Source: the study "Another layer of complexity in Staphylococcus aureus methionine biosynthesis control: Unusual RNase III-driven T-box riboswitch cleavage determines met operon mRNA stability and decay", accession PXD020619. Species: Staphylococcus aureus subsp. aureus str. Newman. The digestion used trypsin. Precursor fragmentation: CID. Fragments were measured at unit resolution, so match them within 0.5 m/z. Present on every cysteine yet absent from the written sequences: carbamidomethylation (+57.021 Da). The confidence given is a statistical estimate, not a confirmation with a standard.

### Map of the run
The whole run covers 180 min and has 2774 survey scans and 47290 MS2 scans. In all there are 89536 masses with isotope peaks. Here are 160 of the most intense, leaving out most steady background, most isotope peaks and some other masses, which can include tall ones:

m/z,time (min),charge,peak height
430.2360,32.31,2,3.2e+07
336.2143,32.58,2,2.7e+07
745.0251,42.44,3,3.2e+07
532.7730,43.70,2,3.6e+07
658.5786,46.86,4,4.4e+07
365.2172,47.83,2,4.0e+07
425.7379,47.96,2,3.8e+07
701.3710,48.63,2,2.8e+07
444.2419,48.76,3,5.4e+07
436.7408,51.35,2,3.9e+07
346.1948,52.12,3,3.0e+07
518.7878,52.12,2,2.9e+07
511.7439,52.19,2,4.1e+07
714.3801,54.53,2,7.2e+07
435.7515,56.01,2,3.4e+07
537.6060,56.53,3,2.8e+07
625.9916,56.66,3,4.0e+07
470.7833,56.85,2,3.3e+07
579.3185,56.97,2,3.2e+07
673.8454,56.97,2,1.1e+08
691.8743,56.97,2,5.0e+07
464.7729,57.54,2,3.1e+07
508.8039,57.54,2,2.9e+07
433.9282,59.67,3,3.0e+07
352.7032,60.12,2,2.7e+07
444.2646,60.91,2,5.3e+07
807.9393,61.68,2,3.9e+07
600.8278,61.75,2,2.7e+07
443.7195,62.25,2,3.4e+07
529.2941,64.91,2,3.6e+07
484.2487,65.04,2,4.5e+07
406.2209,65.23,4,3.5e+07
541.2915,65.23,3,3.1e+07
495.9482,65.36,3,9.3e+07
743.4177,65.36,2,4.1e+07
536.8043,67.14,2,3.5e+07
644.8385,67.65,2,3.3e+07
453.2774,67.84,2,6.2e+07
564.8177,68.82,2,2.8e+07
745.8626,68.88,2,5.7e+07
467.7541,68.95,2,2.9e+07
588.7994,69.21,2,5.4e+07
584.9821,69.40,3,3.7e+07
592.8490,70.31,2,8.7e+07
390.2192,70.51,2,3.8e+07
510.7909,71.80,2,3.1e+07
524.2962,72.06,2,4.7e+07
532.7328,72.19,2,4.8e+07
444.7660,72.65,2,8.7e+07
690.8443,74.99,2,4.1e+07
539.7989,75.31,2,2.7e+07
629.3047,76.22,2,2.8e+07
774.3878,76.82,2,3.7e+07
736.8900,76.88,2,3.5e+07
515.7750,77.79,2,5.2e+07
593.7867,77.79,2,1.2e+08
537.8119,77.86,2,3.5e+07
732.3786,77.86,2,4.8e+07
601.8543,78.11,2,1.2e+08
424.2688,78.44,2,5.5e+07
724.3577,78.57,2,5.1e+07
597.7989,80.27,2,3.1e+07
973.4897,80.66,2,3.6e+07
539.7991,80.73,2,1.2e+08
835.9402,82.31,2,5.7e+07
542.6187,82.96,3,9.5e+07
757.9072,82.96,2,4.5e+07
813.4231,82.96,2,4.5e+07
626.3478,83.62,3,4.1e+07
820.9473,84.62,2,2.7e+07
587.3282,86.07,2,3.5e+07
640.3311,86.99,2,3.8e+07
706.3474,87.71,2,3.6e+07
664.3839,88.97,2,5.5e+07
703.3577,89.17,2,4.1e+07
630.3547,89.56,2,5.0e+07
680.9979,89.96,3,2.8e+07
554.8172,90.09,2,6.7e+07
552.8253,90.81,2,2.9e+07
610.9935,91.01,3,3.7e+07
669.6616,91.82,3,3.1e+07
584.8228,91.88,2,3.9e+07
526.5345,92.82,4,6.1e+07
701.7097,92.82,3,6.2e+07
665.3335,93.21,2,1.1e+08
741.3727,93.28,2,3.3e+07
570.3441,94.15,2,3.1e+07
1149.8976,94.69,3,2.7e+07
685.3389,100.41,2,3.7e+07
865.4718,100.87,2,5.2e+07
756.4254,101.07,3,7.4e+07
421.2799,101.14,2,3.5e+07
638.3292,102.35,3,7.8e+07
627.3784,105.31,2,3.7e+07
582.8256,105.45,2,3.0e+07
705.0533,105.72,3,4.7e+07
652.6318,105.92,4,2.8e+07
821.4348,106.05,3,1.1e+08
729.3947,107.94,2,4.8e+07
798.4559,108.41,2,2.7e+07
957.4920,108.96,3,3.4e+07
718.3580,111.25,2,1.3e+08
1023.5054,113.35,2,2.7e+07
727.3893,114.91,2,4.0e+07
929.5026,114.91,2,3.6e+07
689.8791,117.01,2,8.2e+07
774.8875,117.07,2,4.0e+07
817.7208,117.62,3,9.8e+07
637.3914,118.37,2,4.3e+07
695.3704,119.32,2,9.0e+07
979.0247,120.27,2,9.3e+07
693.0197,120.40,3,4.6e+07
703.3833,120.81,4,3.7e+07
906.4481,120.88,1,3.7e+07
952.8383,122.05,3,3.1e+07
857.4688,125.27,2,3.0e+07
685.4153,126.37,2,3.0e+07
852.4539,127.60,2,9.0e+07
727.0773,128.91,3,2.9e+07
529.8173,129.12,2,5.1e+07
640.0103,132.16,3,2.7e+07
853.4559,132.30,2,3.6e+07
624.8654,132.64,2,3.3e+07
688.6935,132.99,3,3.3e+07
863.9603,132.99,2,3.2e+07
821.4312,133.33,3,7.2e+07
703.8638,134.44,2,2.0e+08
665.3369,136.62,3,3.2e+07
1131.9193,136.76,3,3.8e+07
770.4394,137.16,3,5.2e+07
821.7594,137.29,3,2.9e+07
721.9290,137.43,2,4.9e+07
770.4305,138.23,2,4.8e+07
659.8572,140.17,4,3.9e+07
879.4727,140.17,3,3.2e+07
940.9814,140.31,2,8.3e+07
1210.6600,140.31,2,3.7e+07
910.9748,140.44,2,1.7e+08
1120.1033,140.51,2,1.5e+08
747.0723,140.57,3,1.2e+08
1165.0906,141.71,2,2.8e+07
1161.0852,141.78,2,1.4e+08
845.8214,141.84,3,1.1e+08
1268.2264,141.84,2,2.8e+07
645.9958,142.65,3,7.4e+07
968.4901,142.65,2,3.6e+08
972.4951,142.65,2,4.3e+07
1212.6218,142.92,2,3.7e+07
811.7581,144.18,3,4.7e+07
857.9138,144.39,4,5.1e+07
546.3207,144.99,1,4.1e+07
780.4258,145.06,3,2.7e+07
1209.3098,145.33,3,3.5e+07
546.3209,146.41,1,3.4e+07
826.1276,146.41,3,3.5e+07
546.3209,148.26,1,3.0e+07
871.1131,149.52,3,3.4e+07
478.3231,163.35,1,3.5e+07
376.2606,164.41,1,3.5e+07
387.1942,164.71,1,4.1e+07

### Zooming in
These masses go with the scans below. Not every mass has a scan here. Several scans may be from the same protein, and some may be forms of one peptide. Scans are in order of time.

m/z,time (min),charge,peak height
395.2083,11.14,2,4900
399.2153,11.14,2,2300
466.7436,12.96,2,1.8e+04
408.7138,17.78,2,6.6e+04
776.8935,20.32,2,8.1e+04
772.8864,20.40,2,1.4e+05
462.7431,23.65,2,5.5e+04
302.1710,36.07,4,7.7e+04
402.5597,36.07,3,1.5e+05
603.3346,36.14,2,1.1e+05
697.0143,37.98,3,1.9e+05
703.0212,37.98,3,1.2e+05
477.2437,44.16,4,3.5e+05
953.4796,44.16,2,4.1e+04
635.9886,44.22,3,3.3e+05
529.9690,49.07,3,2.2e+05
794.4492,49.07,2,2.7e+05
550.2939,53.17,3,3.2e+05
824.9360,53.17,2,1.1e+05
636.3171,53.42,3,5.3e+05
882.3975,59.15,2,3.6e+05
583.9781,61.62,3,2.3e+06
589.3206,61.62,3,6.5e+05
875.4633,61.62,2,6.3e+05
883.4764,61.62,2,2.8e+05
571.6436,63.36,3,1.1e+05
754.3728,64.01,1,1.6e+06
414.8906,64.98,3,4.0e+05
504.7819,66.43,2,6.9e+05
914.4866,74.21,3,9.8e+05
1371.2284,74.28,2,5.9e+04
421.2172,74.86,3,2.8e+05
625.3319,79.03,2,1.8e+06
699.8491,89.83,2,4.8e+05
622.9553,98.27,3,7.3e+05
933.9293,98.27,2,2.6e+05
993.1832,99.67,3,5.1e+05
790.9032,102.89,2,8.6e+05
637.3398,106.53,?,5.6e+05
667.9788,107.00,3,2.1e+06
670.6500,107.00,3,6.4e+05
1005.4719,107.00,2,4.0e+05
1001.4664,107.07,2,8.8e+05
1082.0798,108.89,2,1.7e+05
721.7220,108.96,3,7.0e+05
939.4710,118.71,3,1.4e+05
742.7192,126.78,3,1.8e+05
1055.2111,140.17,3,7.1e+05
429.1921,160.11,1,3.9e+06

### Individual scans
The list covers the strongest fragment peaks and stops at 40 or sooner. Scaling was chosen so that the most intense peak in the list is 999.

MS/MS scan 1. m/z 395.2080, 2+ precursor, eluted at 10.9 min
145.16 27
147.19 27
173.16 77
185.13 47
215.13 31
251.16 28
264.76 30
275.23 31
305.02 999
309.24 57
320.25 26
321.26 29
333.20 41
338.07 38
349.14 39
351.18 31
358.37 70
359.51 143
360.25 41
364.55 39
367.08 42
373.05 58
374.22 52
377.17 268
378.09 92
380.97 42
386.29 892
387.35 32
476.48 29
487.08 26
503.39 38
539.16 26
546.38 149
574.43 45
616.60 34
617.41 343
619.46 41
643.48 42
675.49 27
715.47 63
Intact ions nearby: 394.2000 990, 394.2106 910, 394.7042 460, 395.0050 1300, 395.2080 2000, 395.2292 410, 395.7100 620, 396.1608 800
Likeliest peptide: ATNEVQK
Reliability: 0.99
Not ruled out: n/a
Annotated peaks: {"y(1)": 147.19, "y(2)": 275.23, "y(4)": 503.39, "y(5)": 617.41, "y(5)^2": 309.24, "y(6)^2": 359.51, "b(2)": 173.16, "b(6)": 643.48, "a(2)": 145.16, "precursor-H2O^2": 386.29}

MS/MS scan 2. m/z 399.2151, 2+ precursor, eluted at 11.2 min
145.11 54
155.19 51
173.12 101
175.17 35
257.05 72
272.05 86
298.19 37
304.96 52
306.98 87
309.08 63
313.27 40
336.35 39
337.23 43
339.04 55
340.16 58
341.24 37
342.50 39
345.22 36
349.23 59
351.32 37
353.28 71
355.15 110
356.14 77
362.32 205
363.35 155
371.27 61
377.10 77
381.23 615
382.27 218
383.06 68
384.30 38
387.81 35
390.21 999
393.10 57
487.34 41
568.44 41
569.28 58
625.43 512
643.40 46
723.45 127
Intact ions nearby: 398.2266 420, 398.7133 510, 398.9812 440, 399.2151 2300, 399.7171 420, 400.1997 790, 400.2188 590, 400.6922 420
Compared with scan 1, the neutral mass is about 8.01 Da heavier. The peaks in common include that scan's b(2) and b(6). Moved by the same mass: that scan's y(5) to 625.43.
Likeliest peptide: ATNEVQK(+8)
Reliability: 0.85
Not ruled out: n/a
Annotated peaks: {"y(5)": 625.43, "b(2)": 173.12, "b(6)": 643.40, "a(2)": 145.11, "precursor-H2O^2": 390.21}

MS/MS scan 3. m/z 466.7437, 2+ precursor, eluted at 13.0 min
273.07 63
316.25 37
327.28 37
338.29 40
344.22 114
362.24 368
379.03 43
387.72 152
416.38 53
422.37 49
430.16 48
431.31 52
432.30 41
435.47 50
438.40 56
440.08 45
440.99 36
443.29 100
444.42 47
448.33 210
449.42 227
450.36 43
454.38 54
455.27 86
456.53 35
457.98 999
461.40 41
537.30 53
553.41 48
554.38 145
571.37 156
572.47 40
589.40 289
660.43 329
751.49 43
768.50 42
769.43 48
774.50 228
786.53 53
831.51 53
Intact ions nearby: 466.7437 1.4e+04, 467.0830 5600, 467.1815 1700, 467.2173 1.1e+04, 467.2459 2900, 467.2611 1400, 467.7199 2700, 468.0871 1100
Likeliest peptide: TGNAQVSQK
Reliability: 0.99
Not ruled out: n/a
Annotated peaks: {"y(3)": 362.24, "y(4)": 461.40, "y(5)": 589.40, "y(6)": 660.43, "y(7)": 774.50, "y(7)^2": 387.72, "y(8)": 831.51, "y(8)^2": 416.38, "b(3)": 273.07, "b(4)": 344.22, "b(6)": 571.37, "b(8)": 786.53, "y(4)-H2O": 443.29, "b(4)-NH3": 327.28, "b(5)-NH3": 455.27, "b(6)-H2O": 553.41, "b(6)-NH3": 554.38, "b(8)-H2O": 768.50, "b(8)-NH3": 769.43, "a(4)": 316.25, "precursor-H2O^2": 457.98, "b(6) 13C": 572.47}

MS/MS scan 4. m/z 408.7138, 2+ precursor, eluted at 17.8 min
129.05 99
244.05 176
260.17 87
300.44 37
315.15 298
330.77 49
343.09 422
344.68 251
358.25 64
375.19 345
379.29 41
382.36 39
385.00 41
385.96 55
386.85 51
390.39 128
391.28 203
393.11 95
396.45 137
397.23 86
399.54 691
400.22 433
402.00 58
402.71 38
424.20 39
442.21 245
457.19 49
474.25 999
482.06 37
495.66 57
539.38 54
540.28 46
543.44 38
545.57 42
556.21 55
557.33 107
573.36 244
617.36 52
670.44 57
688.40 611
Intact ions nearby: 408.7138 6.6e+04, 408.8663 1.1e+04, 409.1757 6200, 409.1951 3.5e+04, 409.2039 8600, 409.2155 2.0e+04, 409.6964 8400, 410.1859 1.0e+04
Likeliest peptide: GADVVNNK
Reliability: 0.99
Not ruled out: n/a
Annotated peaks: {"y(3)": 375.19, "y(4)": 474.25, "y(5)": 573.36, "y(6)": 688.40, "y(6)^2": 344.68, "b(2)": 129.05, "b(3)": 244.05, "b(4)": 343.09, "b(5)": 442.21, "y(3)-NH3": 358.25, "y(4)-NH3": 457.19, "b(5)-H2O": 424.20, "b(6)-NH3": 539.38, "a(4)": 315.15, "precursor-H2O^2": 399.54}

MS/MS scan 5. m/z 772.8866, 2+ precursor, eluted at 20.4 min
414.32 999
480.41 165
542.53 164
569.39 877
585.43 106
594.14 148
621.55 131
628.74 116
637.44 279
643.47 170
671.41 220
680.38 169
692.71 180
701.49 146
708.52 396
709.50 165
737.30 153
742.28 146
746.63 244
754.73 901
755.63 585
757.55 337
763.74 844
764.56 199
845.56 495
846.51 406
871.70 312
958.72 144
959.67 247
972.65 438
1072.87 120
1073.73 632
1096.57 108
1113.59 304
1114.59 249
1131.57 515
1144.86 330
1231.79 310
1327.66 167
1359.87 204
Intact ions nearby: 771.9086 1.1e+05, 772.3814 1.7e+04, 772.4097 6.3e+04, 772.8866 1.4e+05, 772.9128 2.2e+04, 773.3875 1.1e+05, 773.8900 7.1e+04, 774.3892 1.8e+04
Likeliest peptide: ANQSATTNNTQPVAK
Reliability: 0.99
Not ruled out: n/a
Annotated peaks: {"y(4)": 414.32, "y(5)": 542.53, "y(6)": 643.47, "y(7)": 757.55, "y(8)": 871.70, "y(9)": 972.65, "y(10)": 1073.73, "y(11)": 1144.86, "y(12)": 1231.79, "y(13)": 1359.87, "b(11)": 1131.57, "b(13)": 1327.66, "b(11)-H2O": 1113.59, "precursor-H2O^2": 763.74}

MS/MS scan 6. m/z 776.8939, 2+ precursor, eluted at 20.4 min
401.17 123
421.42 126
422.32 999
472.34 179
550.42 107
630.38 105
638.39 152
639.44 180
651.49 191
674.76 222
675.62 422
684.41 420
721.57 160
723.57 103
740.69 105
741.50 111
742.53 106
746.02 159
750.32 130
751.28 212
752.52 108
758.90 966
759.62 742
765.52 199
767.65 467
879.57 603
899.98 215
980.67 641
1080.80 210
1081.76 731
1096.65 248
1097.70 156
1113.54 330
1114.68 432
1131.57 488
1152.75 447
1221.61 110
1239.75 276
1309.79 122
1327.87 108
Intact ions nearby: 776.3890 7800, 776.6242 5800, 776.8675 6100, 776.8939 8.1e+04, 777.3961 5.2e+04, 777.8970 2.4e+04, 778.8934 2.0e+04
Compared with scan 5, this peptide measures about 8.01 Da heavier. Shared peaks include scan 5's b(11) and b(13). Moved by the same mass: scan 5's y(4) to 422.32, y(5) to 550.42, y(6) to 651.49, y(7) to 765.52, y(8) to 879.57.
Likeliest peptide: ANQSATTNNTQPVAK(+8)
Reliability: 0.99
Not ruled out: n/a
Annotated peaks: {"y(4)": 422.32, "y(5)": 550.42, "y(6)": 651.49, "y(7)": 765.52, "y(8)": 879.57, "y(9)": 980.67, "y(10)": 1081.76, "y(11)": 1152.75, "y(12)": 1239.75, "y(13)^2": 684.41, "y(14)^2": 741.50, "b(4)": 401.17, "b(5)": 472.34, "b(11)": 1131.57, "b(13)": 1327.87, "b(11)-H2O": 1113.54, "b(13)-H2O": 1309.79, "precursor-H2O^2": 767.65}

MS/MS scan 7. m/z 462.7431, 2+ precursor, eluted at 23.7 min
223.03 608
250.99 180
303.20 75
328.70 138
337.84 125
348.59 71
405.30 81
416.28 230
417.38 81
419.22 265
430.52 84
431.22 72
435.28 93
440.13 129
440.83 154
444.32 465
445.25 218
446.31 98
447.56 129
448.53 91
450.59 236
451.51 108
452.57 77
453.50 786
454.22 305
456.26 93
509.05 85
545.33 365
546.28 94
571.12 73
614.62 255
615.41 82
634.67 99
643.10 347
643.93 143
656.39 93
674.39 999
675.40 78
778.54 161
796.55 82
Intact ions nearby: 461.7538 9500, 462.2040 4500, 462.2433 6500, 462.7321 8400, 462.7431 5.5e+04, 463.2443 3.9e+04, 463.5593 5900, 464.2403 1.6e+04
Likeliest peptide: SYEEIRK
Reliability: 0.99
Not ruled out: n/a
Annotated peaks: {"y(2)": 303.20, "y(3)": 416.28, "y(4)": 545.33, "y(5)": 674.39, "y(5)^2": 337.84, "y(6)^2": 419.22, "b(2)": 250.99, "b(4)": 509.05, "y(5)-H2O": 656.39, "a(2)": 223.03, "precursor-H2O^2": 453.50, "y(3) 13C": 417.38, "y(4) 13C": 546.28, "y(5) 13C": 675.40}

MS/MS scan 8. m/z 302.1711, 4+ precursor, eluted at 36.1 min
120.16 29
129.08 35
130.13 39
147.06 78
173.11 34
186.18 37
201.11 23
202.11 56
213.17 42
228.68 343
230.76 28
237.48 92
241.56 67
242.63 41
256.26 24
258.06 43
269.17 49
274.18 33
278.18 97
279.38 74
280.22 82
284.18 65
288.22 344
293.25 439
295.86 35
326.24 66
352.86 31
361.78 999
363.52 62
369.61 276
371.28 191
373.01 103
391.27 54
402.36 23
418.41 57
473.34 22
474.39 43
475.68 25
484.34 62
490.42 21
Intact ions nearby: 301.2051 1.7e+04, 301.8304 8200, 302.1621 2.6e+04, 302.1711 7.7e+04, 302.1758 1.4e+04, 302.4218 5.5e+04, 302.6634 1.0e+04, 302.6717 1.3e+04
Likeliest peptide: VRDLFDNAKK
Reliability: 0.99
Not ruled out: n/a
Annotated peaks: {"y(1)": 147.06, "y(5)^2": 288.22, "y(6)^2": 361.78, "y(9)^3": 369.61, "b(2)": 256.26, "b(3)": 371.28, "b(4)": 484.34, "imm F": 120.16}

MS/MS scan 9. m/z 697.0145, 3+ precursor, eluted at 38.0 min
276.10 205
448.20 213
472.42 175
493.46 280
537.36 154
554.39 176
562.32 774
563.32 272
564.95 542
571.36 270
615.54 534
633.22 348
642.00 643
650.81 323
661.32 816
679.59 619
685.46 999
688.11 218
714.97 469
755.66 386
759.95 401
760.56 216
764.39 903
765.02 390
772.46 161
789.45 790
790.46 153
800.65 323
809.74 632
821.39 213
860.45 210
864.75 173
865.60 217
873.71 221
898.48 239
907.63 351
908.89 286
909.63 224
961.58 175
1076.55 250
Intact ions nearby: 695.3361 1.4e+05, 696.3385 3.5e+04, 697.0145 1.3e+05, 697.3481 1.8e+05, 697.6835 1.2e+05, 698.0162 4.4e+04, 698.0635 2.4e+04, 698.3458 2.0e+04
Likeliest peptide: TGNAQVSQKVDTAQVNGDTR
Reliability: 0.99
Not ruled out: n/a
Annotated peaks: {"y(2)": 276.10, "y(4)": 448.20, "y(5)": 562.32, "y(6)": 661.32, "y(7)": 789.45, "y(8)": 860.45, "y(9)": 961.58, "y(10)": 1076.55, "y(14)^2": 759.95, "y(15)^2": 809.74, "y(16)^2": 873.71, "y(17)^2": 908.89, "b(6)": 571.36, "b(11)^2": 564.95, "b(12)^2": 615.54, "b(13)^2": 650.81, "b(14)^2": 714.97, "b(15)^2": 764.39, "b(16)^2": 821.39, "b(18)^2": 907.63, "y(7)-NH3": 772.46, "b(6)-NH3": 554.39, "b(13)-H2O^2": 642.00, "b(15)-H2O^2": 755.66, "b(18)-H2O^2": 898.48, "y(5) 13C": 563.32, "y(7) 13C": 790.46}

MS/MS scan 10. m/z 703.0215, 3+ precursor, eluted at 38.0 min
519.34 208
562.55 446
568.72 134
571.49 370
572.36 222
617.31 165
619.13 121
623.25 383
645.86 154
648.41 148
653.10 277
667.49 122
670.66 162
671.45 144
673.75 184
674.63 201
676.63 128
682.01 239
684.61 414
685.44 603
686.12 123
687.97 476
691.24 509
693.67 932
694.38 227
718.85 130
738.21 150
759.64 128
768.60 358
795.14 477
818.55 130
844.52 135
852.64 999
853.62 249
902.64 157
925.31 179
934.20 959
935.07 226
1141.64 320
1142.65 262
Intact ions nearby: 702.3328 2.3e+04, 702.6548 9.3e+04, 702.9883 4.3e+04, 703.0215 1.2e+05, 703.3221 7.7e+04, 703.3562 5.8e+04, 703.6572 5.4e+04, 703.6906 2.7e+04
Likeliest peptide: TGNAQVSQK(+8)VDTAQVNGDTR(+10)
Reliability: 0.55
Not ruled out: n/a
Annotated peaks: {"y(15)^2": 818.55, "b(6)": 571.49, "b(11)^2": 568.72, "b(14)^2": 718.85, "b(15)^2": 768.60, "b(13)-H2O^2": 645.86, "b(18)-H2O^2": 902.64}

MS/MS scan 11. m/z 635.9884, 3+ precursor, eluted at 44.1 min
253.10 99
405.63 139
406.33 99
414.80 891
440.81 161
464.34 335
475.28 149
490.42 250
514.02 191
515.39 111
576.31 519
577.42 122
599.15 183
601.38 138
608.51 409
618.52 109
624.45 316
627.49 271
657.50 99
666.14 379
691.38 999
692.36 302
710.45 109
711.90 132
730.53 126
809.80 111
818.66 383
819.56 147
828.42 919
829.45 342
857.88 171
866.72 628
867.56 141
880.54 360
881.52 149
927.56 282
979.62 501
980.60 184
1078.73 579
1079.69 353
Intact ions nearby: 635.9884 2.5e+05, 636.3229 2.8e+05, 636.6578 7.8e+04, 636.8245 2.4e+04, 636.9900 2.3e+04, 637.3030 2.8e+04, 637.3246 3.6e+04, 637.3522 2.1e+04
Likeliest peptide: NGVGRPEGIVVHDTANDR
Reliability: 0.99
Not ruled out: n/a
Annotated peaks: {"y(4)": 475.28, "y(5)": 576.31, "y(6)": 691.38, "y(7)": 828.42, "y(7)^2": 414.80, "y(8)": 927.56, "y(8)^2": 464.34, "y(9)^2": 514.02, "y(11)^2": 599.15, "y(13)^2": 711.90, "y(15)^2": 818.66, "b(7)": 710.45, "b(9)": 880.54, "b(9)^2": 440.81, "b(10)": 979.62, "b(10)^2": 490.42, "b(11)": 1078.73, "b(12)^2": 608.51, "b(13)^2": 666.14, "b(17)^2": 866.72, "y(5) 13C": 577.42, "y(6) 13C": 692.36, "y(7) 13C": 829.45, "b(9) 13C": 881.52, "b(10) 13C": 980.60, "b(11) 13C": 1079.69}

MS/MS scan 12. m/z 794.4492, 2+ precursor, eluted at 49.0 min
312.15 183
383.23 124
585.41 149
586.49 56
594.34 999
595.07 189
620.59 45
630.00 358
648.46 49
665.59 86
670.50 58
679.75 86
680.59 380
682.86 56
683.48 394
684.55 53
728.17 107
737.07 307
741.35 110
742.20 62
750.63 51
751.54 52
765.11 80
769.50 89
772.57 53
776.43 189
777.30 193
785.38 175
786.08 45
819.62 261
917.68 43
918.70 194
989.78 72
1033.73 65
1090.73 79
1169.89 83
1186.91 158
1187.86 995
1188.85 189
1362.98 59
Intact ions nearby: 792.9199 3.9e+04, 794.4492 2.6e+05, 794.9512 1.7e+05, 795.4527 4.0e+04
Likeliest peptide: DLTAPTAVK(+8)PTTSAAK(+8)
Reliability: 0.99
Not ruled out: n/a
Annotated peaks: {"y(7)": 683.48, "y(8)": 819.62, "y(9)": 918.70, "y(10)": 989.78, "y(11)": 1090.73, "y(12)": 1187.86, "y(12)^2": 594.34, "y(13)^2": 630.00, "y(14)^2": 680.59, "y(15)^2": 737.07, "b(7)": 670.50, "b(8)": 769.50, "b(14)": 1362.98, "y(12)-H2O^2": 585.41, "y(15)-H2O^2": 728.17, "b(3)-H2O": 312.15, "b(4)-H2O": 383.23, "b(8)-H2O": 751.54, "precursor-H2O^2": 785.38, "y(7) 13C": 684.55, "y(12) 13C": 1188.85}

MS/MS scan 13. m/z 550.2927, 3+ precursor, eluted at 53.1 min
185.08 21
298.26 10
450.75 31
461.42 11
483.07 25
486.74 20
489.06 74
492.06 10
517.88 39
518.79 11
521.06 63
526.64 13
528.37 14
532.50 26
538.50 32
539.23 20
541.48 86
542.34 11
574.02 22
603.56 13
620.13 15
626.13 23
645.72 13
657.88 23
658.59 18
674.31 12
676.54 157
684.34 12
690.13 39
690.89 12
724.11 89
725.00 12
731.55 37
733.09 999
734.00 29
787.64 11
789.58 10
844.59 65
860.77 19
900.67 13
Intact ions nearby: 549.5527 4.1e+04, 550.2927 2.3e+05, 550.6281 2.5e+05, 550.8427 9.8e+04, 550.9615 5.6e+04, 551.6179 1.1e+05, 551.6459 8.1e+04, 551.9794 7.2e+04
Likeliest peptide: AILTNNGDKNFVTNK
Reliability: 0.99
Not ruled out: n/a
Annotated peaks: {"y(11)^2": 626.13, "y(12)^2": 676.54, "y(13)^2": 733.09, "y(13)^3": 489.06, "b(2)": 185.08, "y(13)-H2O^2": 724.11}

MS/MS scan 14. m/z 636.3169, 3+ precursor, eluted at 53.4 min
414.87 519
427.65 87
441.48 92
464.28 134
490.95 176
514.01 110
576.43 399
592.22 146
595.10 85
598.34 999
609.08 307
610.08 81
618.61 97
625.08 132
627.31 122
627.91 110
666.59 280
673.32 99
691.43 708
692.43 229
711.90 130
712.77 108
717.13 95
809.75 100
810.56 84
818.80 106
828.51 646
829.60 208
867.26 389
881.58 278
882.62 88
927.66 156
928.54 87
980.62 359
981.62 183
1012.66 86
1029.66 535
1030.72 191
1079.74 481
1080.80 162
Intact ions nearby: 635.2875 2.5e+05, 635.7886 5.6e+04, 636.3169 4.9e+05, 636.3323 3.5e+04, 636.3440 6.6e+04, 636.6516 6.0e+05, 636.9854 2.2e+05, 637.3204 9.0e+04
Relative to scan 11, this peptide measures about 0.99 Da heavier. Recurring here: that scan's y(5), y(6), y(7), y(7)^2, y(8), y(9)^2, y(13)^2 and y(15)^2.
Likeliest peptide: N(deam)GVGRPEGIVVHDTANDR
Reliability: 0.90
Not ruled out: n/a
Annotated peaks: {"y(5)": 576.43, "y(6)": 691.43, "y(7)": 828.51, "y(7)^2": 414.87, "y(8)": 927.66, "y(9)^2": 514.01, "y(13)^2": 711.90, "y(15)^2": 818.80, "y(17)^3": 598.34, "b(9)": 881.58, "b(9)^2": 441.48, "b(10)": 980.62, "b(10)^2": 490.95, "b(11)": 1079.74, "b(12)^2": 609.08, "b(13)^2": 666.59, "b(14)^2": 717.13, "b(17)^2": 867.26, "b(16)^2 or y(15)-H2O^2": 809.75, "y(6) 13C": 692.43, "y(7) 13C": 829.60, "b(9) 13C": 882.62, "y(8) 13C": 928.54, "b(10) 13C": 981.62, "b(11) 13C": 1080.80}

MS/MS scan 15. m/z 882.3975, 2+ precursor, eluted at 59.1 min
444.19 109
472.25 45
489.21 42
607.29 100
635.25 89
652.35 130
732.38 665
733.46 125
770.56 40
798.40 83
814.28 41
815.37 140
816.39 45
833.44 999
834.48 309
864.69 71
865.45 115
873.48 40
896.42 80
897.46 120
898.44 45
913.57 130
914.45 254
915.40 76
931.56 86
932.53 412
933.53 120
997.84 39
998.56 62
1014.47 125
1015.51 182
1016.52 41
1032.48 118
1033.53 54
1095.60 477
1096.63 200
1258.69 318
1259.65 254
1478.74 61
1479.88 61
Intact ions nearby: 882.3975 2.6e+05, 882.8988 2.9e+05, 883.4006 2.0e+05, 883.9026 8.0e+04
Likeliest peptide: NGNGYYYVTPNSDTAK
Reliability: 0.90
Not ruled out: n/a
Annotated peaks: {"y(6)": 635.25, "y(7)": 732.38, "y(8)": 833.44, "y(9)": 932.53, "y(10)": 1095.60, "y(11)": 1258.69, "y(13)": 1478.74, "b(8)": 931.56, "b(9)": 1032.48, "b(5)-NH3": 489.21, "b(6)-NH3": 652.35, "b(7)-H2O": 814.28, "b(7)-NH3": 815.37, "b(8)-H2O": 913.57, "b(8)-NH3": 914.45, "b(9)-H2O": 1014.47, "b(9)-NH3": 1015.51, "precursor-H2O^2": 873.48, "y(7) 13C": 733.46, "y(8) 13C": 834.48, "y(9) 13C": 933.53, "b(9)-NH3 13C": 1016.52, "b(9) 13C": 1033.53, "y(10) 13C": 1096.63, "y(11) 13C": 1259.65, "y(13) 13C": 1479.88}

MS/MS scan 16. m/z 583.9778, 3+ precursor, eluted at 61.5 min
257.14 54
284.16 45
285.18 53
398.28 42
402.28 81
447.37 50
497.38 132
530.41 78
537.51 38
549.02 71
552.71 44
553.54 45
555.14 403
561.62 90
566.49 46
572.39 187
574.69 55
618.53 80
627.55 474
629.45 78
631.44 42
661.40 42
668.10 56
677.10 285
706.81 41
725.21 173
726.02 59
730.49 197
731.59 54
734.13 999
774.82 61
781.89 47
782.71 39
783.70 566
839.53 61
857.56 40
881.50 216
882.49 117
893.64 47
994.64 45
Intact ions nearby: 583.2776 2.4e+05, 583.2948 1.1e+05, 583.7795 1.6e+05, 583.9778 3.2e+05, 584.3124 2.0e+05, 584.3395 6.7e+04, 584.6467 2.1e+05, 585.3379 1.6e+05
Likeliest peptide: SPVNVMQTYTVKPGTK
Reliability: 0.99
Not ruled out: n/a
Annotated peaks: {"y(4)": 402.28, "y(5)": 530.41, "y(6)": 629.45, "y(7)": 730.49, "y(8)": 893.64, "y(8)^2": 447.37, "y(9)": 994.64, "y(11)^2": 627.55, "y(12)^2": 677.10, "y(13)^2": 734.13, "y(14)^2": 783.70, "y(15)^3": 555.14, "b(3)": 284.16, "b(4)": 398.28, "b(5)": 497.38, "b(8)": 857.56, "y(13)-H2O^2": 725.21, "b(8)-H2O": 839.53, "b(10)^2 or y(10)^2": 561.62, "y(7) 13C": 731.59}

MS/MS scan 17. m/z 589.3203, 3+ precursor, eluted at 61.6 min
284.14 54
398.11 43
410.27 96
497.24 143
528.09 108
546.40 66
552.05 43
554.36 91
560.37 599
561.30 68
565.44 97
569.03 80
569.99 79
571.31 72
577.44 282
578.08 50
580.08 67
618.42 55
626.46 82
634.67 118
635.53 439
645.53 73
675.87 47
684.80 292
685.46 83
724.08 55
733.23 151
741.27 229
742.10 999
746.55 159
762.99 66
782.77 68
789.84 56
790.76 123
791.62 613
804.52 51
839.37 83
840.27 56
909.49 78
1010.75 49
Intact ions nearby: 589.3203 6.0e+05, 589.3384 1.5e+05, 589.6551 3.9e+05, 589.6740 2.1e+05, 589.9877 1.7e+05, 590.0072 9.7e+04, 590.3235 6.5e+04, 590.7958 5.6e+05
Relative to scan 16, this peptide measures about 16.03 Da heavier. Shared peaks include that scan's b(3), b(4) and b(5). Shifted by that mass: that scan's y(5) to 546.40, y(6) to 645.53, y(7) to 746.55, y(8) to 909.49, y(9) to 1010.75.
Likeliest peptide: SPVNVMQTYTVK(+8)PGTK(+8)
Reliability: 0.99
Not ruled out: n/a
Annotated peaks: {"y(4)": 410.27, "y(5)": 546.40, "y(6)": 645.53, "y(7)": 746.55, "y(8)": 909.49, "y(9)": 1010.75, "y(11)^2": 635.53, "y(12)^2": 684.80, "y(13)^2": 742.10, "y(14)^2": 791.62, "y(14)^3": 528.09, "y(15)^3": 560.37, "b(3)": 284.14, "b(4)": 398.11, "b(5)": 497.24, "y(11)-H2O^2": 626.46, "y(12)-H2O^2": 675.87}

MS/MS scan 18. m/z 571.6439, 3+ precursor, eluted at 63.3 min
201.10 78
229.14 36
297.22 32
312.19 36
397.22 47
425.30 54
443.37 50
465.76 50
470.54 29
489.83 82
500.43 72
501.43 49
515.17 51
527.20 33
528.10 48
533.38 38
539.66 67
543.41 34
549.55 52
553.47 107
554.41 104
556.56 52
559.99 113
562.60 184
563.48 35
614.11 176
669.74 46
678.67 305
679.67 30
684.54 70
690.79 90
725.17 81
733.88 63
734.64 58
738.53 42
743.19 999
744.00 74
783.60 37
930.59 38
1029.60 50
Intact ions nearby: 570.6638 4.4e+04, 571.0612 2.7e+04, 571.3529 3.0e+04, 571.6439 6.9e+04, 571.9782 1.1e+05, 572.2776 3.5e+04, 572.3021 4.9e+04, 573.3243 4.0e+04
Likeliest peptide: DIEEATDRVIAGPAKK
Reliability: 0.99
Not ruled out: n/a
Annotated peaks: {"y(4)": 443.37, "y(5)": 500.43, "y(8)": 783.60, "y(9)^2": 470.54, "y(10)^2": 528.10, "y(12)^2": 614.11, "y(13)^2": 678.67, "y(14)^2": 743.19, "b(2)": 229.14, "b(8)": 930.59, "b(8)^2": 465.76, "b(9)": 1029.60, "y(4)-H2O": 425.30, "y(6)-H2O": 553.47, "y(14)-H2O^3": 489.83}

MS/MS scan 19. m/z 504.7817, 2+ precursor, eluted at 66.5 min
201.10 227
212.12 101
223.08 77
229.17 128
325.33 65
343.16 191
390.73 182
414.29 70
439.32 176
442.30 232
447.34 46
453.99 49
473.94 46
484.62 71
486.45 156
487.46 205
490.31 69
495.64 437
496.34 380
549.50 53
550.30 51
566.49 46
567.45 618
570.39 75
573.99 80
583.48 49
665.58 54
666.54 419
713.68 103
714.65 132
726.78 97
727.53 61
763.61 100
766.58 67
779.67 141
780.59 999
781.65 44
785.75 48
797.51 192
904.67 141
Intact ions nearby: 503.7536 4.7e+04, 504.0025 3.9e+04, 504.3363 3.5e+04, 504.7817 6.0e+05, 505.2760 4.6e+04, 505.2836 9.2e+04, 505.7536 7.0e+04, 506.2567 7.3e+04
Likeliest peptide: DLNVQNLGK(+8)
Reliability: 0.99
Not ruled out: n/a
Annotated peaks: {"y(2)": 212.12, "y(3)": 325.33, "y(4)": 439.32, "y(5)": 567.45, "y(6)": 666.54, "y(7)": 780.59, "y(7)^2": 390.73, "y(8)^2": 447.34, "b(2)": 229.17, "b(3)": 343.16, "b(4)": 442.30, "b(5)": 570.39, "b(7)": 797.51, "a(2)": 201.10, "a(4)": 414.29, "precursor-H2O^2": 495.64, "y(7) 13C": 781.65}

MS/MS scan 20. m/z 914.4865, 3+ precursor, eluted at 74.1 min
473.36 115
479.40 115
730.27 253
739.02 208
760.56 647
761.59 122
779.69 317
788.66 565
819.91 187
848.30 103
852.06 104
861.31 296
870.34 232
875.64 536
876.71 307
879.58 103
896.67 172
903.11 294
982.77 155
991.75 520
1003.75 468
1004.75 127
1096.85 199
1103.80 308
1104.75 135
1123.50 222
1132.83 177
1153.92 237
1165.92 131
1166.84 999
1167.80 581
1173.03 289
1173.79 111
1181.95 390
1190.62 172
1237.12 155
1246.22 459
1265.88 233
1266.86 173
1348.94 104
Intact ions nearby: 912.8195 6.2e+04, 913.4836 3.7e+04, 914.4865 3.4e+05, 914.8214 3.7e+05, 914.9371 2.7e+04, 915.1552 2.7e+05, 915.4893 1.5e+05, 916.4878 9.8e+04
Likeliest peptide: AEVK(+8)NPTQNISGTQVYQDPAIVQPK(+8)
Reliability: 0.99
Not ruled out: n/a
Annotated peaks: {"y(4)": 479.40, "y(7)": 760.56, "y(8)": 875.64, "y(9)": 1003.75, "y(10)": 1166.84, "y(11)": 1265.88, "y(15)^2": 819.91, "y(20)^2": 1096.85, "y(21)^2": 1153.92, "b(10)": 1103.80, "b(13)": 1348.94, "b(15)^2": 788.66, "b(16)^2": 870.34, "b(18)^2": 991.75, "b(22)^2": 1181.95, "b(14)-H2O^2": 730.27, "b(15)-H2O^2": 779.69, "b(16)-H2O^2": 861.31, "b(18)-H2O^2": 982.77, "b(14)^2 or y(13)-H2O^2": 739.02, "y(7) 13C": 761.59, "y(9) 13C": 1004.75, "b(10) 13C": 1104.75, "y(10) 13C": 1167.80, "y(11) 13C": 1266.86}

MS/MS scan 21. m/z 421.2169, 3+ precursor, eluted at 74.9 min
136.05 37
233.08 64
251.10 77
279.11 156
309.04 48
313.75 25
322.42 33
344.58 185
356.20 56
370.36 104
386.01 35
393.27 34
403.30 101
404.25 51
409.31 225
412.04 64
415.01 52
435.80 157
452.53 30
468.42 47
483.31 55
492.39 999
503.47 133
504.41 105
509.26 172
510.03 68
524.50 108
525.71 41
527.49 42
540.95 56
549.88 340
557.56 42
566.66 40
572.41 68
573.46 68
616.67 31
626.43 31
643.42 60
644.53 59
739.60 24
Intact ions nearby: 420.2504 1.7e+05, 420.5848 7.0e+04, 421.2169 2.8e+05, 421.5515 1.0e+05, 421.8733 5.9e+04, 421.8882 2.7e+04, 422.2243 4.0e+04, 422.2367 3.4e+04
Likeliest peptide: YDLMLVHTNR
Reliability: 0.99
Not ruled out: n/a
Annotated peaks: {"y(5)": 626.43, "y(5)^2": 313.75, "y(6)": 739.60, "y(6)^2": 370.36, "y(7)^2": 435.80, "y(8)^2": 492.39, "y(9)^2": 549.88, "b(2)": 279.11, "y(4)-H2O": 509.26, "a(2)": 251.10}

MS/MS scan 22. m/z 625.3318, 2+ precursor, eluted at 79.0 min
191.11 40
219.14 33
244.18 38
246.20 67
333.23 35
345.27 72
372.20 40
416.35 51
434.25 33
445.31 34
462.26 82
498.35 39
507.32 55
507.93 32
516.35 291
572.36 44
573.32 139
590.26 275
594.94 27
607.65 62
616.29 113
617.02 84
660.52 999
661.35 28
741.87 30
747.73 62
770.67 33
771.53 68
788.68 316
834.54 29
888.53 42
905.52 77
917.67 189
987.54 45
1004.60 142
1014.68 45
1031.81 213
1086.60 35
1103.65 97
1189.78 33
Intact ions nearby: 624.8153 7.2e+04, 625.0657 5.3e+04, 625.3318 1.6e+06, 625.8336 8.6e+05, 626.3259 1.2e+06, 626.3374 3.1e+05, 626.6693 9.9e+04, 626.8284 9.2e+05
Likeliest peptide: AFNEQPFAVVK
Reliability: 0.99
Not ruled out: n/a
Annotated peaks: {"y(2)": 246.20, "y(3)": 345.27, "y(4)": 416.35, "y(6)": 660.52, "y(7)": 788.68, "y(8)": 917.67, "y(9)": 1031.81, "y(9)^2": 516.35, "b(2)": 219.14, "b(3)": 333.23, "b(4)": 462.26, "b(5)": 590.26, "b(7)": 834.54, "b(8)": 905.52, "b(9)": 1004.60, "b(10)": 1103.65, "y(7)-NH3": 771.53, "y(9)-NH3": 1014.68, "b(4)-NH3": 445.31, "b(5)-H2O": 572.36, "b(5)-NH3": 573.32, "b(8)-NH3": 888.53, "b(9)-NH3": 987.54, "b(10)-NH3": 1086.60, "a(2)": 191.11, "a(4)": 434.25, "precursor-H2O^2": 616.29, "y(6) 13C": 661.35}

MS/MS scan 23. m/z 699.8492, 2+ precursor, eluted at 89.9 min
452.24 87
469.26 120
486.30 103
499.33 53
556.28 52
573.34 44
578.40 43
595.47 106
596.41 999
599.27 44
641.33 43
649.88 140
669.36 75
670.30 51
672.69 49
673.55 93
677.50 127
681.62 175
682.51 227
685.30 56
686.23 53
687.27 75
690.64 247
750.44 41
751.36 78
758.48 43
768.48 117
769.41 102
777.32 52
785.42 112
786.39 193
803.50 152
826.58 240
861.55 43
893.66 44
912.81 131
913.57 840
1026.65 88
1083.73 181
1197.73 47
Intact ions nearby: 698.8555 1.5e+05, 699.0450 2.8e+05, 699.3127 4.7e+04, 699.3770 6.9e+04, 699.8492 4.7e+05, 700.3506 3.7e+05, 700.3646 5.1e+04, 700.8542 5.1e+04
Likeliest peptide: SNNGLSMVPWGTK(+8)
Reliability: 0.99
Not ruled out: n/a
Annotated peaks: {"y(4)": 499.33, "y(5)": 596.41, "y(7)": 826.58, "y(8)": 913.57, "y(9)": 1026.65, "y(10)": 1083.73, "y(11)": 1197.73, "b(5)": 486.30, "b(6)": 573.34, "b(8)": 803.50, "y(5)-H2O": 578.40, "y(6)-H2O": 677.50, "b(5)-NH3": 469.26, "b(6)-NH3": 556.28, "b(8)-H2O": 785.42, "b(8)-NH3": 786.39}

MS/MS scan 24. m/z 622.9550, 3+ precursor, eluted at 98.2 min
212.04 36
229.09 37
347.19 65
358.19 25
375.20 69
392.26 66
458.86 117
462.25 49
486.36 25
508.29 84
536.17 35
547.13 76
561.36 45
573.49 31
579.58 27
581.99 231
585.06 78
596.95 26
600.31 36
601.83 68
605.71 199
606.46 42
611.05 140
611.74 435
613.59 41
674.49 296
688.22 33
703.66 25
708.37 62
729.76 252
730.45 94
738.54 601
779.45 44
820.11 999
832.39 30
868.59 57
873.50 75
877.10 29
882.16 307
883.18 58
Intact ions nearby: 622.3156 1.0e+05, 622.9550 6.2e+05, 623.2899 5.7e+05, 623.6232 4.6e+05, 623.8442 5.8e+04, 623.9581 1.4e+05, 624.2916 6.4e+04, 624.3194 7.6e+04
Likeliest peptide: NNYQNAFVHAFVDGDR
Reliability: 0.99
Not ruled out: n/a
Annotated peaks: {"y(3)": 347.19, "y(4)": 462.25, "y(5)": 561.36, "y(6)": 708.37, "y(7)": 779.45, "y(8)^2": 458.86, "y(9)^2": 508.29, "y(10)^2": 581.99, "y(12)^2": 674.49, "y(13)^2": 738.54, "y(14)^2": 820.11, "y(15)^2": 877.10, "b(2)": 229.09, "b(3)": 392.26, "b(3)-NH3": 375.20, "y(13)-H2O^2 or y(13)-NH3^2": 729.76}

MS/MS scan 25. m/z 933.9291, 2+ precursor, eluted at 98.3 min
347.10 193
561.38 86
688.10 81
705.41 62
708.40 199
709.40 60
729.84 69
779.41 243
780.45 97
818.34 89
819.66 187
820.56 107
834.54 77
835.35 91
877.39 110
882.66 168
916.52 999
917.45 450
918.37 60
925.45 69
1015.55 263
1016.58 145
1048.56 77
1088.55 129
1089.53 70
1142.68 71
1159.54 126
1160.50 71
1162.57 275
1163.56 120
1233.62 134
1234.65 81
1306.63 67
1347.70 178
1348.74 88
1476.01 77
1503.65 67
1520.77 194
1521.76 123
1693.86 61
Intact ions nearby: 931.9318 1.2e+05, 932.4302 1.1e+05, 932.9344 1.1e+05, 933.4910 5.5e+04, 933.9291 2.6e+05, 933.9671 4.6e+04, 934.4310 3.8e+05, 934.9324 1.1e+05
The same neutral mass as scan 24, in a different charge state and at about the same time. Shared peaks include that scan's y(3), y(5), y(6), y(7) and y(15)^2.
Likeliest peptide: NNYQNAFVHAFVDGDR
Reliability: 0.99
Not ruled out: n/a
Annotated peaks: {"y(3)": 347.10, "y(5)": 561.38, "y(6)": 708.40, "y(7)": 779.41, "y(8)": 916.52, "y(9)": 1015.55, "y(10)": 1162.57, "y(11)": 1233.62, "y(12)": 1347.70, "y(15)^2": 877.39, "b(6)": 705.41, "b(9)": 1088.55, "b(10)": 1159.54, "b(11)": 1306.63, "b(13)": 1520.77, "b(7)-H2O": 834.54, "b(7)-NH3": 835.35, "b(10)-NH3": 1142.68, "b(13)-NH3": 1503.65, "y(6) 13C": 709.40, "y(7) 13C": 780.45, "y(8) 13C": 917.45, "y(9) 13C": 1016.58, "b(9) 13C": 1089.53, "b(10) 13C": 1160.50, "y(10) 13C": 1163.56, "y(11) 13C": 1234.65, "y(12) 13C": 1348.74, "b(13) 13C": 1521.76}

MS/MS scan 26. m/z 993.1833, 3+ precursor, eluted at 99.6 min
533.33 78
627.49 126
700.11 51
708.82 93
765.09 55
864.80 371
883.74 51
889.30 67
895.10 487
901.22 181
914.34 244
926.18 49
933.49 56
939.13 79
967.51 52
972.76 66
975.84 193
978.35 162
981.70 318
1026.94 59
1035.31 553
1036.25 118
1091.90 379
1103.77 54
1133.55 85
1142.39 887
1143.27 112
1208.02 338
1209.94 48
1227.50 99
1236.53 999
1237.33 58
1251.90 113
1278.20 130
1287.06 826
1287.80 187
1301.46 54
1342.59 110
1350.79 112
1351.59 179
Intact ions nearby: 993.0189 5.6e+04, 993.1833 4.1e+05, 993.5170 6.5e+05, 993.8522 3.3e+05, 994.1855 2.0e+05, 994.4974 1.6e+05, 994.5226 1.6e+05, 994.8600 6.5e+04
Likeliest peptide: YNQTGMTLNQVAQIQAGLQYKPQVQR
Reliability: 0.50
Not ruled out: YNQTGMTLNQVAQLQAGLQYKPQVQR, probability 0.50
Annotated peaks (top candidate): {"y(5)": 627.49, "y(11)": 1287.80, "y(12)^2": 708.82, "y(13)^2": 765.09, "y(15)^2": 864.80, "y(16)^2": 914.34, "y(17)^2": 978.35, "y(18)^2": 1035.31, "y(19)^2": 1091.90, "y(20)^2": 1142.39, "y(21)^2": 1208.02, "y(22)^2": 1236.53, "y(23)^2": 1287.06, "y(24)^2": 1350.79, "y(25)^3": 939.13, "b(17)-H2O^2 or y(24)^3": 901.22, "y(22)-H2O^2 or y(22)-NH3^2": 1227.50}

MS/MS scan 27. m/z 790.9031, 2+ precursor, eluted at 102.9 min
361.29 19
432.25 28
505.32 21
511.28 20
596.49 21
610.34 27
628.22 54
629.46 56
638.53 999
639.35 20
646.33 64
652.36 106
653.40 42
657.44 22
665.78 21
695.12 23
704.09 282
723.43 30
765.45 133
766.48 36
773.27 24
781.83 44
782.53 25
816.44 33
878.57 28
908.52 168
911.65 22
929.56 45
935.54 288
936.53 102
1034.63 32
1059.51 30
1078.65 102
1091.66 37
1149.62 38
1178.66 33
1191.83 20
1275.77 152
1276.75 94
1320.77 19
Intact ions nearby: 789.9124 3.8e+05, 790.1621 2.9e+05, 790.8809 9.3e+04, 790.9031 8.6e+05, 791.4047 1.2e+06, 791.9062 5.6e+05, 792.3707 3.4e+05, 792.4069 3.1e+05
Likeliest peptide: SSMPSGVGILGYAVDK
Reliability: 0.99
Not ruled out: n/a
Annotated peaks: {"y(3)": 361.29, "y(4)": 432.25, "y(6)": 652.36, "y(7)": 765.45, "y(8)": 878.57, "y(9)": 935.54, "y(10)": 1034.63, "y(11)": 1091.66, "y(12)": 1178.66, "y(13)": 1275.77, "y(13)^2": 638.53, "y(14)^2": 704.09, "b(7)": 646.33, "b(9)": 816.44, "b(10)": 929.56, "b(12)": 1149.62, "b(7)-H2O": 628.22, "b(10)-H2O": 911.65, "y(6) 13C": 653.40, "y(7) 13C": 766.48, "y(9) 13C": 936.53, "y(13) 13C": 1276.75}

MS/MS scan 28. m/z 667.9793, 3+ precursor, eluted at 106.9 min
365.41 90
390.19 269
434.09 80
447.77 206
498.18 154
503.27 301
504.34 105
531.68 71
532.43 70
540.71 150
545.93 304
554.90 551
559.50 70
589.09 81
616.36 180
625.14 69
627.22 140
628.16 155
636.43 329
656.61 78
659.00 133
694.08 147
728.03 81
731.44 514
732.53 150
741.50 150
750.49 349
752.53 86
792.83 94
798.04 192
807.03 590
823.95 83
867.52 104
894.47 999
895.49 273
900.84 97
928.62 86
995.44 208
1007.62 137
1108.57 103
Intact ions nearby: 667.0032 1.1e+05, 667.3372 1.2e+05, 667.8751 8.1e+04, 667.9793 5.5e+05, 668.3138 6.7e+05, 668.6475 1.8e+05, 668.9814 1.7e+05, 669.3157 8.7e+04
Likeliest peptide: SHNYSYDQLYDLINEK
Reliability: 0.99
Not ruled out: n/a
Annotated peaks: {"y(3)": 390.19, "y(4)": 503.27, "y(5)": 616.36, "y(6)": 731.44, "y(7)": 894.47, "y(7)^2": 447.77, "y(8)": 1007.62, "b(7)^2": 434.09, "b(8)": 995.44, "b(8)^2": 498.18, "b(9)": 1108.57, "b(9)^2": 554.90, "b(10)^2": 636.43, "b(11)^2": 694.08, "b(12)^2": 750.49, "b(13)^2": 807.03, "b(15)^2": 928.62, "y(9)-H2O^2": 559.50, "b(9)-H2O^2": 545.93, "b(12)-H2O^2": 741.50, "b(13)-H2O^2": 798.04, "y(6) 13C": 732.53, "y(7) 13C": 895.49}

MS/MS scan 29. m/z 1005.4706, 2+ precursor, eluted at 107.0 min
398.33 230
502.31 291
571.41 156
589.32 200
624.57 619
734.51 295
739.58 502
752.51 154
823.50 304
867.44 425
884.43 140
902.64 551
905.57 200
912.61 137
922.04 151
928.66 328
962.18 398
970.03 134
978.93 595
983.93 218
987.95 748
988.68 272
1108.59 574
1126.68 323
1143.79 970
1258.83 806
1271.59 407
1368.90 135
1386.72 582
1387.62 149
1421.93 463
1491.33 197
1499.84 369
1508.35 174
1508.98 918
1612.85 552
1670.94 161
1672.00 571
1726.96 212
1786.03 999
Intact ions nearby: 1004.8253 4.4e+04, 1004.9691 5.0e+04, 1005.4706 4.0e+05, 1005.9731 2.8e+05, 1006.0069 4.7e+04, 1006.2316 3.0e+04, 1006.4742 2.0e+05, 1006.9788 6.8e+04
Relative to scan 28, the neutral mass is about 8.01 Da heavier. Shared peaks include scan 28's b(9) and b(15)^2. Moved by the same mass: that scan's y(3) to 398.33, y(5) to 624.57, y(6) to 739.58, y(7) to 902.64.
Likeliest peptide: SHNYSYDQLYDLINEK(+8)
Reliability: 0.99
Not ruled out: n/a
Annotated peaks: {"y(3)": 398.33, "y(5)": 624.57, "y(6)": 739.58, "y(7)": 902.64, "y(9)": 1143.79, "y(10)": 1258.83, "y(11)": 1421.93, "y(12)": 1508.98, "y(13)": 1672.00, "y(14)": 1786.03, "y(15)^2": 962.18, "b(4)": 502.31, "b(5)": 589.32, "b(6)": 752.51, "b(7)": 867.44, "b(9)": 1108.59, "b(10)": 1271.59, "b(11)": 1386.72, "b(12)": 1499.84, "b(13)": 1612.85, "b(14)": 1726.96, "b(15)^2": 928.66, "b(5)-H2O": 571.41, "b(6)-H2O": 734.51, "b(11) 13C": 1387.62}

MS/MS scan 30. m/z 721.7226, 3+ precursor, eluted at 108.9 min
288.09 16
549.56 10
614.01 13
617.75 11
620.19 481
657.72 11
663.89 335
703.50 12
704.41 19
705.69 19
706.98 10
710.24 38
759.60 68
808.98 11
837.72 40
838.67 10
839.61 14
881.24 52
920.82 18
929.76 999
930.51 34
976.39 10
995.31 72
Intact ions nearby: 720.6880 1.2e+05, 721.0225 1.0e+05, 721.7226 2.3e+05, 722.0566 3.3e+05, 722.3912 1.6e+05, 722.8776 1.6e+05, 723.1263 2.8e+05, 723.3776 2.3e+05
Likeliest peptide: SSMPSGVGILGYAVDKGVALNK
Reliability: 0.90
Not ruled out: n/a
Annotated peaks: {"y(15)^2": 759.60, "y(17)^2": 837.72, "y(18)^2": 881.24, "y(19)^2": 929.76, "y(19)^3": 620.19, "y(20)^2": 995.31, "y(20)^3": 663.89}

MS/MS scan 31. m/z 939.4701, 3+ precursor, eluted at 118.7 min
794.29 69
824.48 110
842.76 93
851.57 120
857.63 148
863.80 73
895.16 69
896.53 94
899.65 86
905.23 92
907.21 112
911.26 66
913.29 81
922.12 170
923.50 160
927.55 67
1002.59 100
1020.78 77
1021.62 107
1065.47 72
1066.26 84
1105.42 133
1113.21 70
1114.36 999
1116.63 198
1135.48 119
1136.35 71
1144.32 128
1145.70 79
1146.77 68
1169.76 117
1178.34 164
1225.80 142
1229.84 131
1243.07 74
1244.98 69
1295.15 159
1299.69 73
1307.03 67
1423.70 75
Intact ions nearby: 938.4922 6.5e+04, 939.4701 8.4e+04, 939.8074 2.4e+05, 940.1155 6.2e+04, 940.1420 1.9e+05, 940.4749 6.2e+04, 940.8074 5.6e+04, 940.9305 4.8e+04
Likeliest peptide: AFNEQPFAVVKEQVINGQTWYYGK
Reliability: 0.99
Not ruled out: n/a
Annotated peaks: {"y(8)": 1002.59, "y(9)": 1116.63, "y(10)": 1229.84, "y(14)^2": 857.63, "y(15)^2": 907.21, "y(19)^2": 1114.36, "y(20)^2": 1178.34, "y(21)^2": 1243.07, "y(22)^2": 1299.69, "b(20)^2": 1144.32, "b(21)^2": 1225.80}

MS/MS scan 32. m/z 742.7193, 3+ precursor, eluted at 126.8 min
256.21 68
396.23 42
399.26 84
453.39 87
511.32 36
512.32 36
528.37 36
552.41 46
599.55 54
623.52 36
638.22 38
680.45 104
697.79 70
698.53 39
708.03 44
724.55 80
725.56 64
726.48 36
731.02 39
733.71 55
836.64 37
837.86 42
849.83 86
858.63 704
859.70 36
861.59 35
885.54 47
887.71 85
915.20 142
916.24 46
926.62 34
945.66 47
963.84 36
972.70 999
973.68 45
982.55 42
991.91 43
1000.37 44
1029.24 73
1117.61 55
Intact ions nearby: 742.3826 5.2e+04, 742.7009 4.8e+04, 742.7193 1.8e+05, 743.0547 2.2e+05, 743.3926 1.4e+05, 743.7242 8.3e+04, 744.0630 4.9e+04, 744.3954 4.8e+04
Likeliest peptide: IIETAPTDYLSWGVGAVGNPR(+10)
Reliability: 0.99
Not ruled out: n/a
Annotated peaks: {"y(3)": 396.23, "y(4)": 453.39, "y(5)": 552.41, "y(6)": 623.52, "y(7)": 680.45, "y(9)": 836.64, "y(16)^2": 849.83, "y(17)^2": 885.54, "b(5)": 528.37, "b(7)": 726.48, "b(10)": 1117.61, "b(13)^2": 724.55, "b(17)^2": 887.71, "b(19)^2": 972.70}

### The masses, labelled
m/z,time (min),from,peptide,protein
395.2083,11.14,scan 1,ATNEVQK,atl
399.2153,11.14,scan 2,ATNEVQK(+8),atl
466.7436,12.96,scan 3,TGNAQVSQK,atl
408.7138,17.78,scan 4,GADVVNNK,atl
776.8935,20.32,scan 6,ANQSATTNNTQPVAK(+8),atl
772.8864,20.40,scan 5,ANQSATTNNTQPVAK,atl
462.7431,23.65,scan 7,SYEEIRK,ftsH
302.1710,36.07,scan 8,VRDLFDNAKK,ftsH
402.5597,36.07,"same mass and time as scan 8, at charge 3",VRDLFDNAKK,ftsH
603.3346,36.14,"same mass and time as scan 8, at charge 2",VRDLFDNAKK,ftsH
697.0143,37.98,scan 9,TGNAQVSQKVDTAQVNGDTR,atl
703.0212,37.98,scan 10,TGNAQVSQK(+8)VDTAQVNGDTR(+10) (uncertain),"atl, if the peptide is right"
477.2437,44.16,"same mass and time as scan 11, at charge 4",NGVGRPEGIVVHDTANDR,atl
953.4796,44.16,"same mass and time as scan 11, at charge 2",NGVGRPEGIVVHDTANDR,atl
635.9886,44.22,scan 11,NGVGRPEGIVVHDTANDR,atl
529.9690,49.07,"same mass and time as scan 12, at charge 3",DLTAPTAVK(+8)PTTSAAK(+8),atl
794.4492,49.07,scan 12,DLTAPTAVK(+8)PTTSAAK(+8),atl
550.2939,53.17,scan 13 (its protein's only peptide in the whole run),AILTNNGDKNFVTNK,feoA (rests on one peptide)
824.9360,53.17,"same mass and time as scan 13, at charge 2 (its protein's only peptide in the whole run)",AILTNNGDKNFVTNK,feoA (rests on one peptide)
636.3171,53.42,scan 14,N(deam)GVGRPEGIVVHDTANDR,atl
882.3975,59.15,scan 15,NGNGYYYVTPNSDTAK,atl
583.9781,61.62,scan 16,SPVNVMQTYTVKPGTK,atl
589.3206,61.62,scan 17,SPVNVMQTYTVK(+8)PGTK(+8),atl
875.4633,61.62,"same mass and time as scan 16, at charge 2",SPVNVMQTYTVKPGTK,atl
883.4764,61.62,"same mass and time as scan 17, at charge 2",SPVNVMQTYTVK(+8)PGTK(+8),atl
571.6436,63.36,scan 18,DIEEATDRVIAGPAKK,ftsH
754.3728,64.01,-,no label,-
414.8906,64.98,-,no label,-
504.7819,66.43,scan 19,DLNVQNLGK(+8),atl
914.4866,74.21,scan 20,AEVK(+8)NPTQNISGTQVYQDPAIVQPK(+8),atl
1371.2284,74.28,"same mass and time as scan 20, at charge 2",AEVK(+8)NPTQNISGTQVYQDPAIVQPK(+8),atl
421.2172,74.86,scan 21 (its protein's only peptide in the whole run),YDLMLVHTNR,Uncharacterized protein (A0A0H3KFA8) (rests on one peptide)
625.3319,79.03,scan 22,AFNEQPFAVVK,atl
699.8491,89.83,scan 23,SNNGLSMVPWGTK(+8),atl
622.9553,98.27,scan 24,NNYQNAFVHAFVDGDR,atl
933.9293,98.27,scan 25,NNYQNAFVHAFVDGDR,atl
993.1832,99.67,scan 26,YNQTGMTLNQVAQIQAGLQYKPQVQR (I or L uncertain),atl
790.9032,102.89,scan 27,SSMPSGVGILGYAVDK,hutG
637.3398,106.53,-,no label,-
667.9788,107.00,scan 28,SHNYSYDQLYDLINEK,atl
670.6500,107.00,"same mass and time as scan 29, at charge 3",SHNYSYDQLYDLINEK(+8),atl
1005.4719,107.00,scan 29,SHNYSYDQLYDLINEK(+8),atl
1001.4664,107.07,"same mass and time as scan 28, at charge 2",SHNYSYDQLYDLINEK,atl
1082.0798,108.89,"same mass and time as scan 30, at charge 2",SSMPSGVGILGYAVDKGVALNK,hutG
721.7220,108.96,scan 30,SSMPSGVGILGYAVDKGVALNK,hutG
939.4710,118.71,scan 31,AFNEQPFAVVKEQVINGQTWYYGK,atl
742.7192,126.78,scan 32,IIETAPTDYLSWGVGAVGNPR(+10),atl
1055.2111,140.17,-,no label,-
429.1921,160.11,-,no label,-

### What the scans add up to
- Scans 1, 2, 3, 4, 5, 6, 9, 11, 12, 14, 15, 16, 17, 19, 20, 22, 23, 24, 25, 26, 28, 29, 31 and 32: 18 peptides of Bifunctional autolysin (atl, P0C5Z8). These scans cover residues 64-88, 94-128, 253-270, 282-318, 390-405, 470-476, 687-702, 852-860, 873-885, 929-944, 954-969, 974-997, 1018-1043 and 1138-1145 of its 1255 residues. Scan 10 may belong here too.
- Scans 7, 8 and 18: 3 peptides of ATP-dependent zinc metalloprotease FtsH (ftsH, A0A0H3KEJ6). These scans cover residues 246-255, 397-412 and 635-641 of its 697 residues.
- Scans 27 and 30: 2 peptides of Formimidoylglutamase (hutG, A6QJH5). These scans cover residues 40-61 of its 311 residues.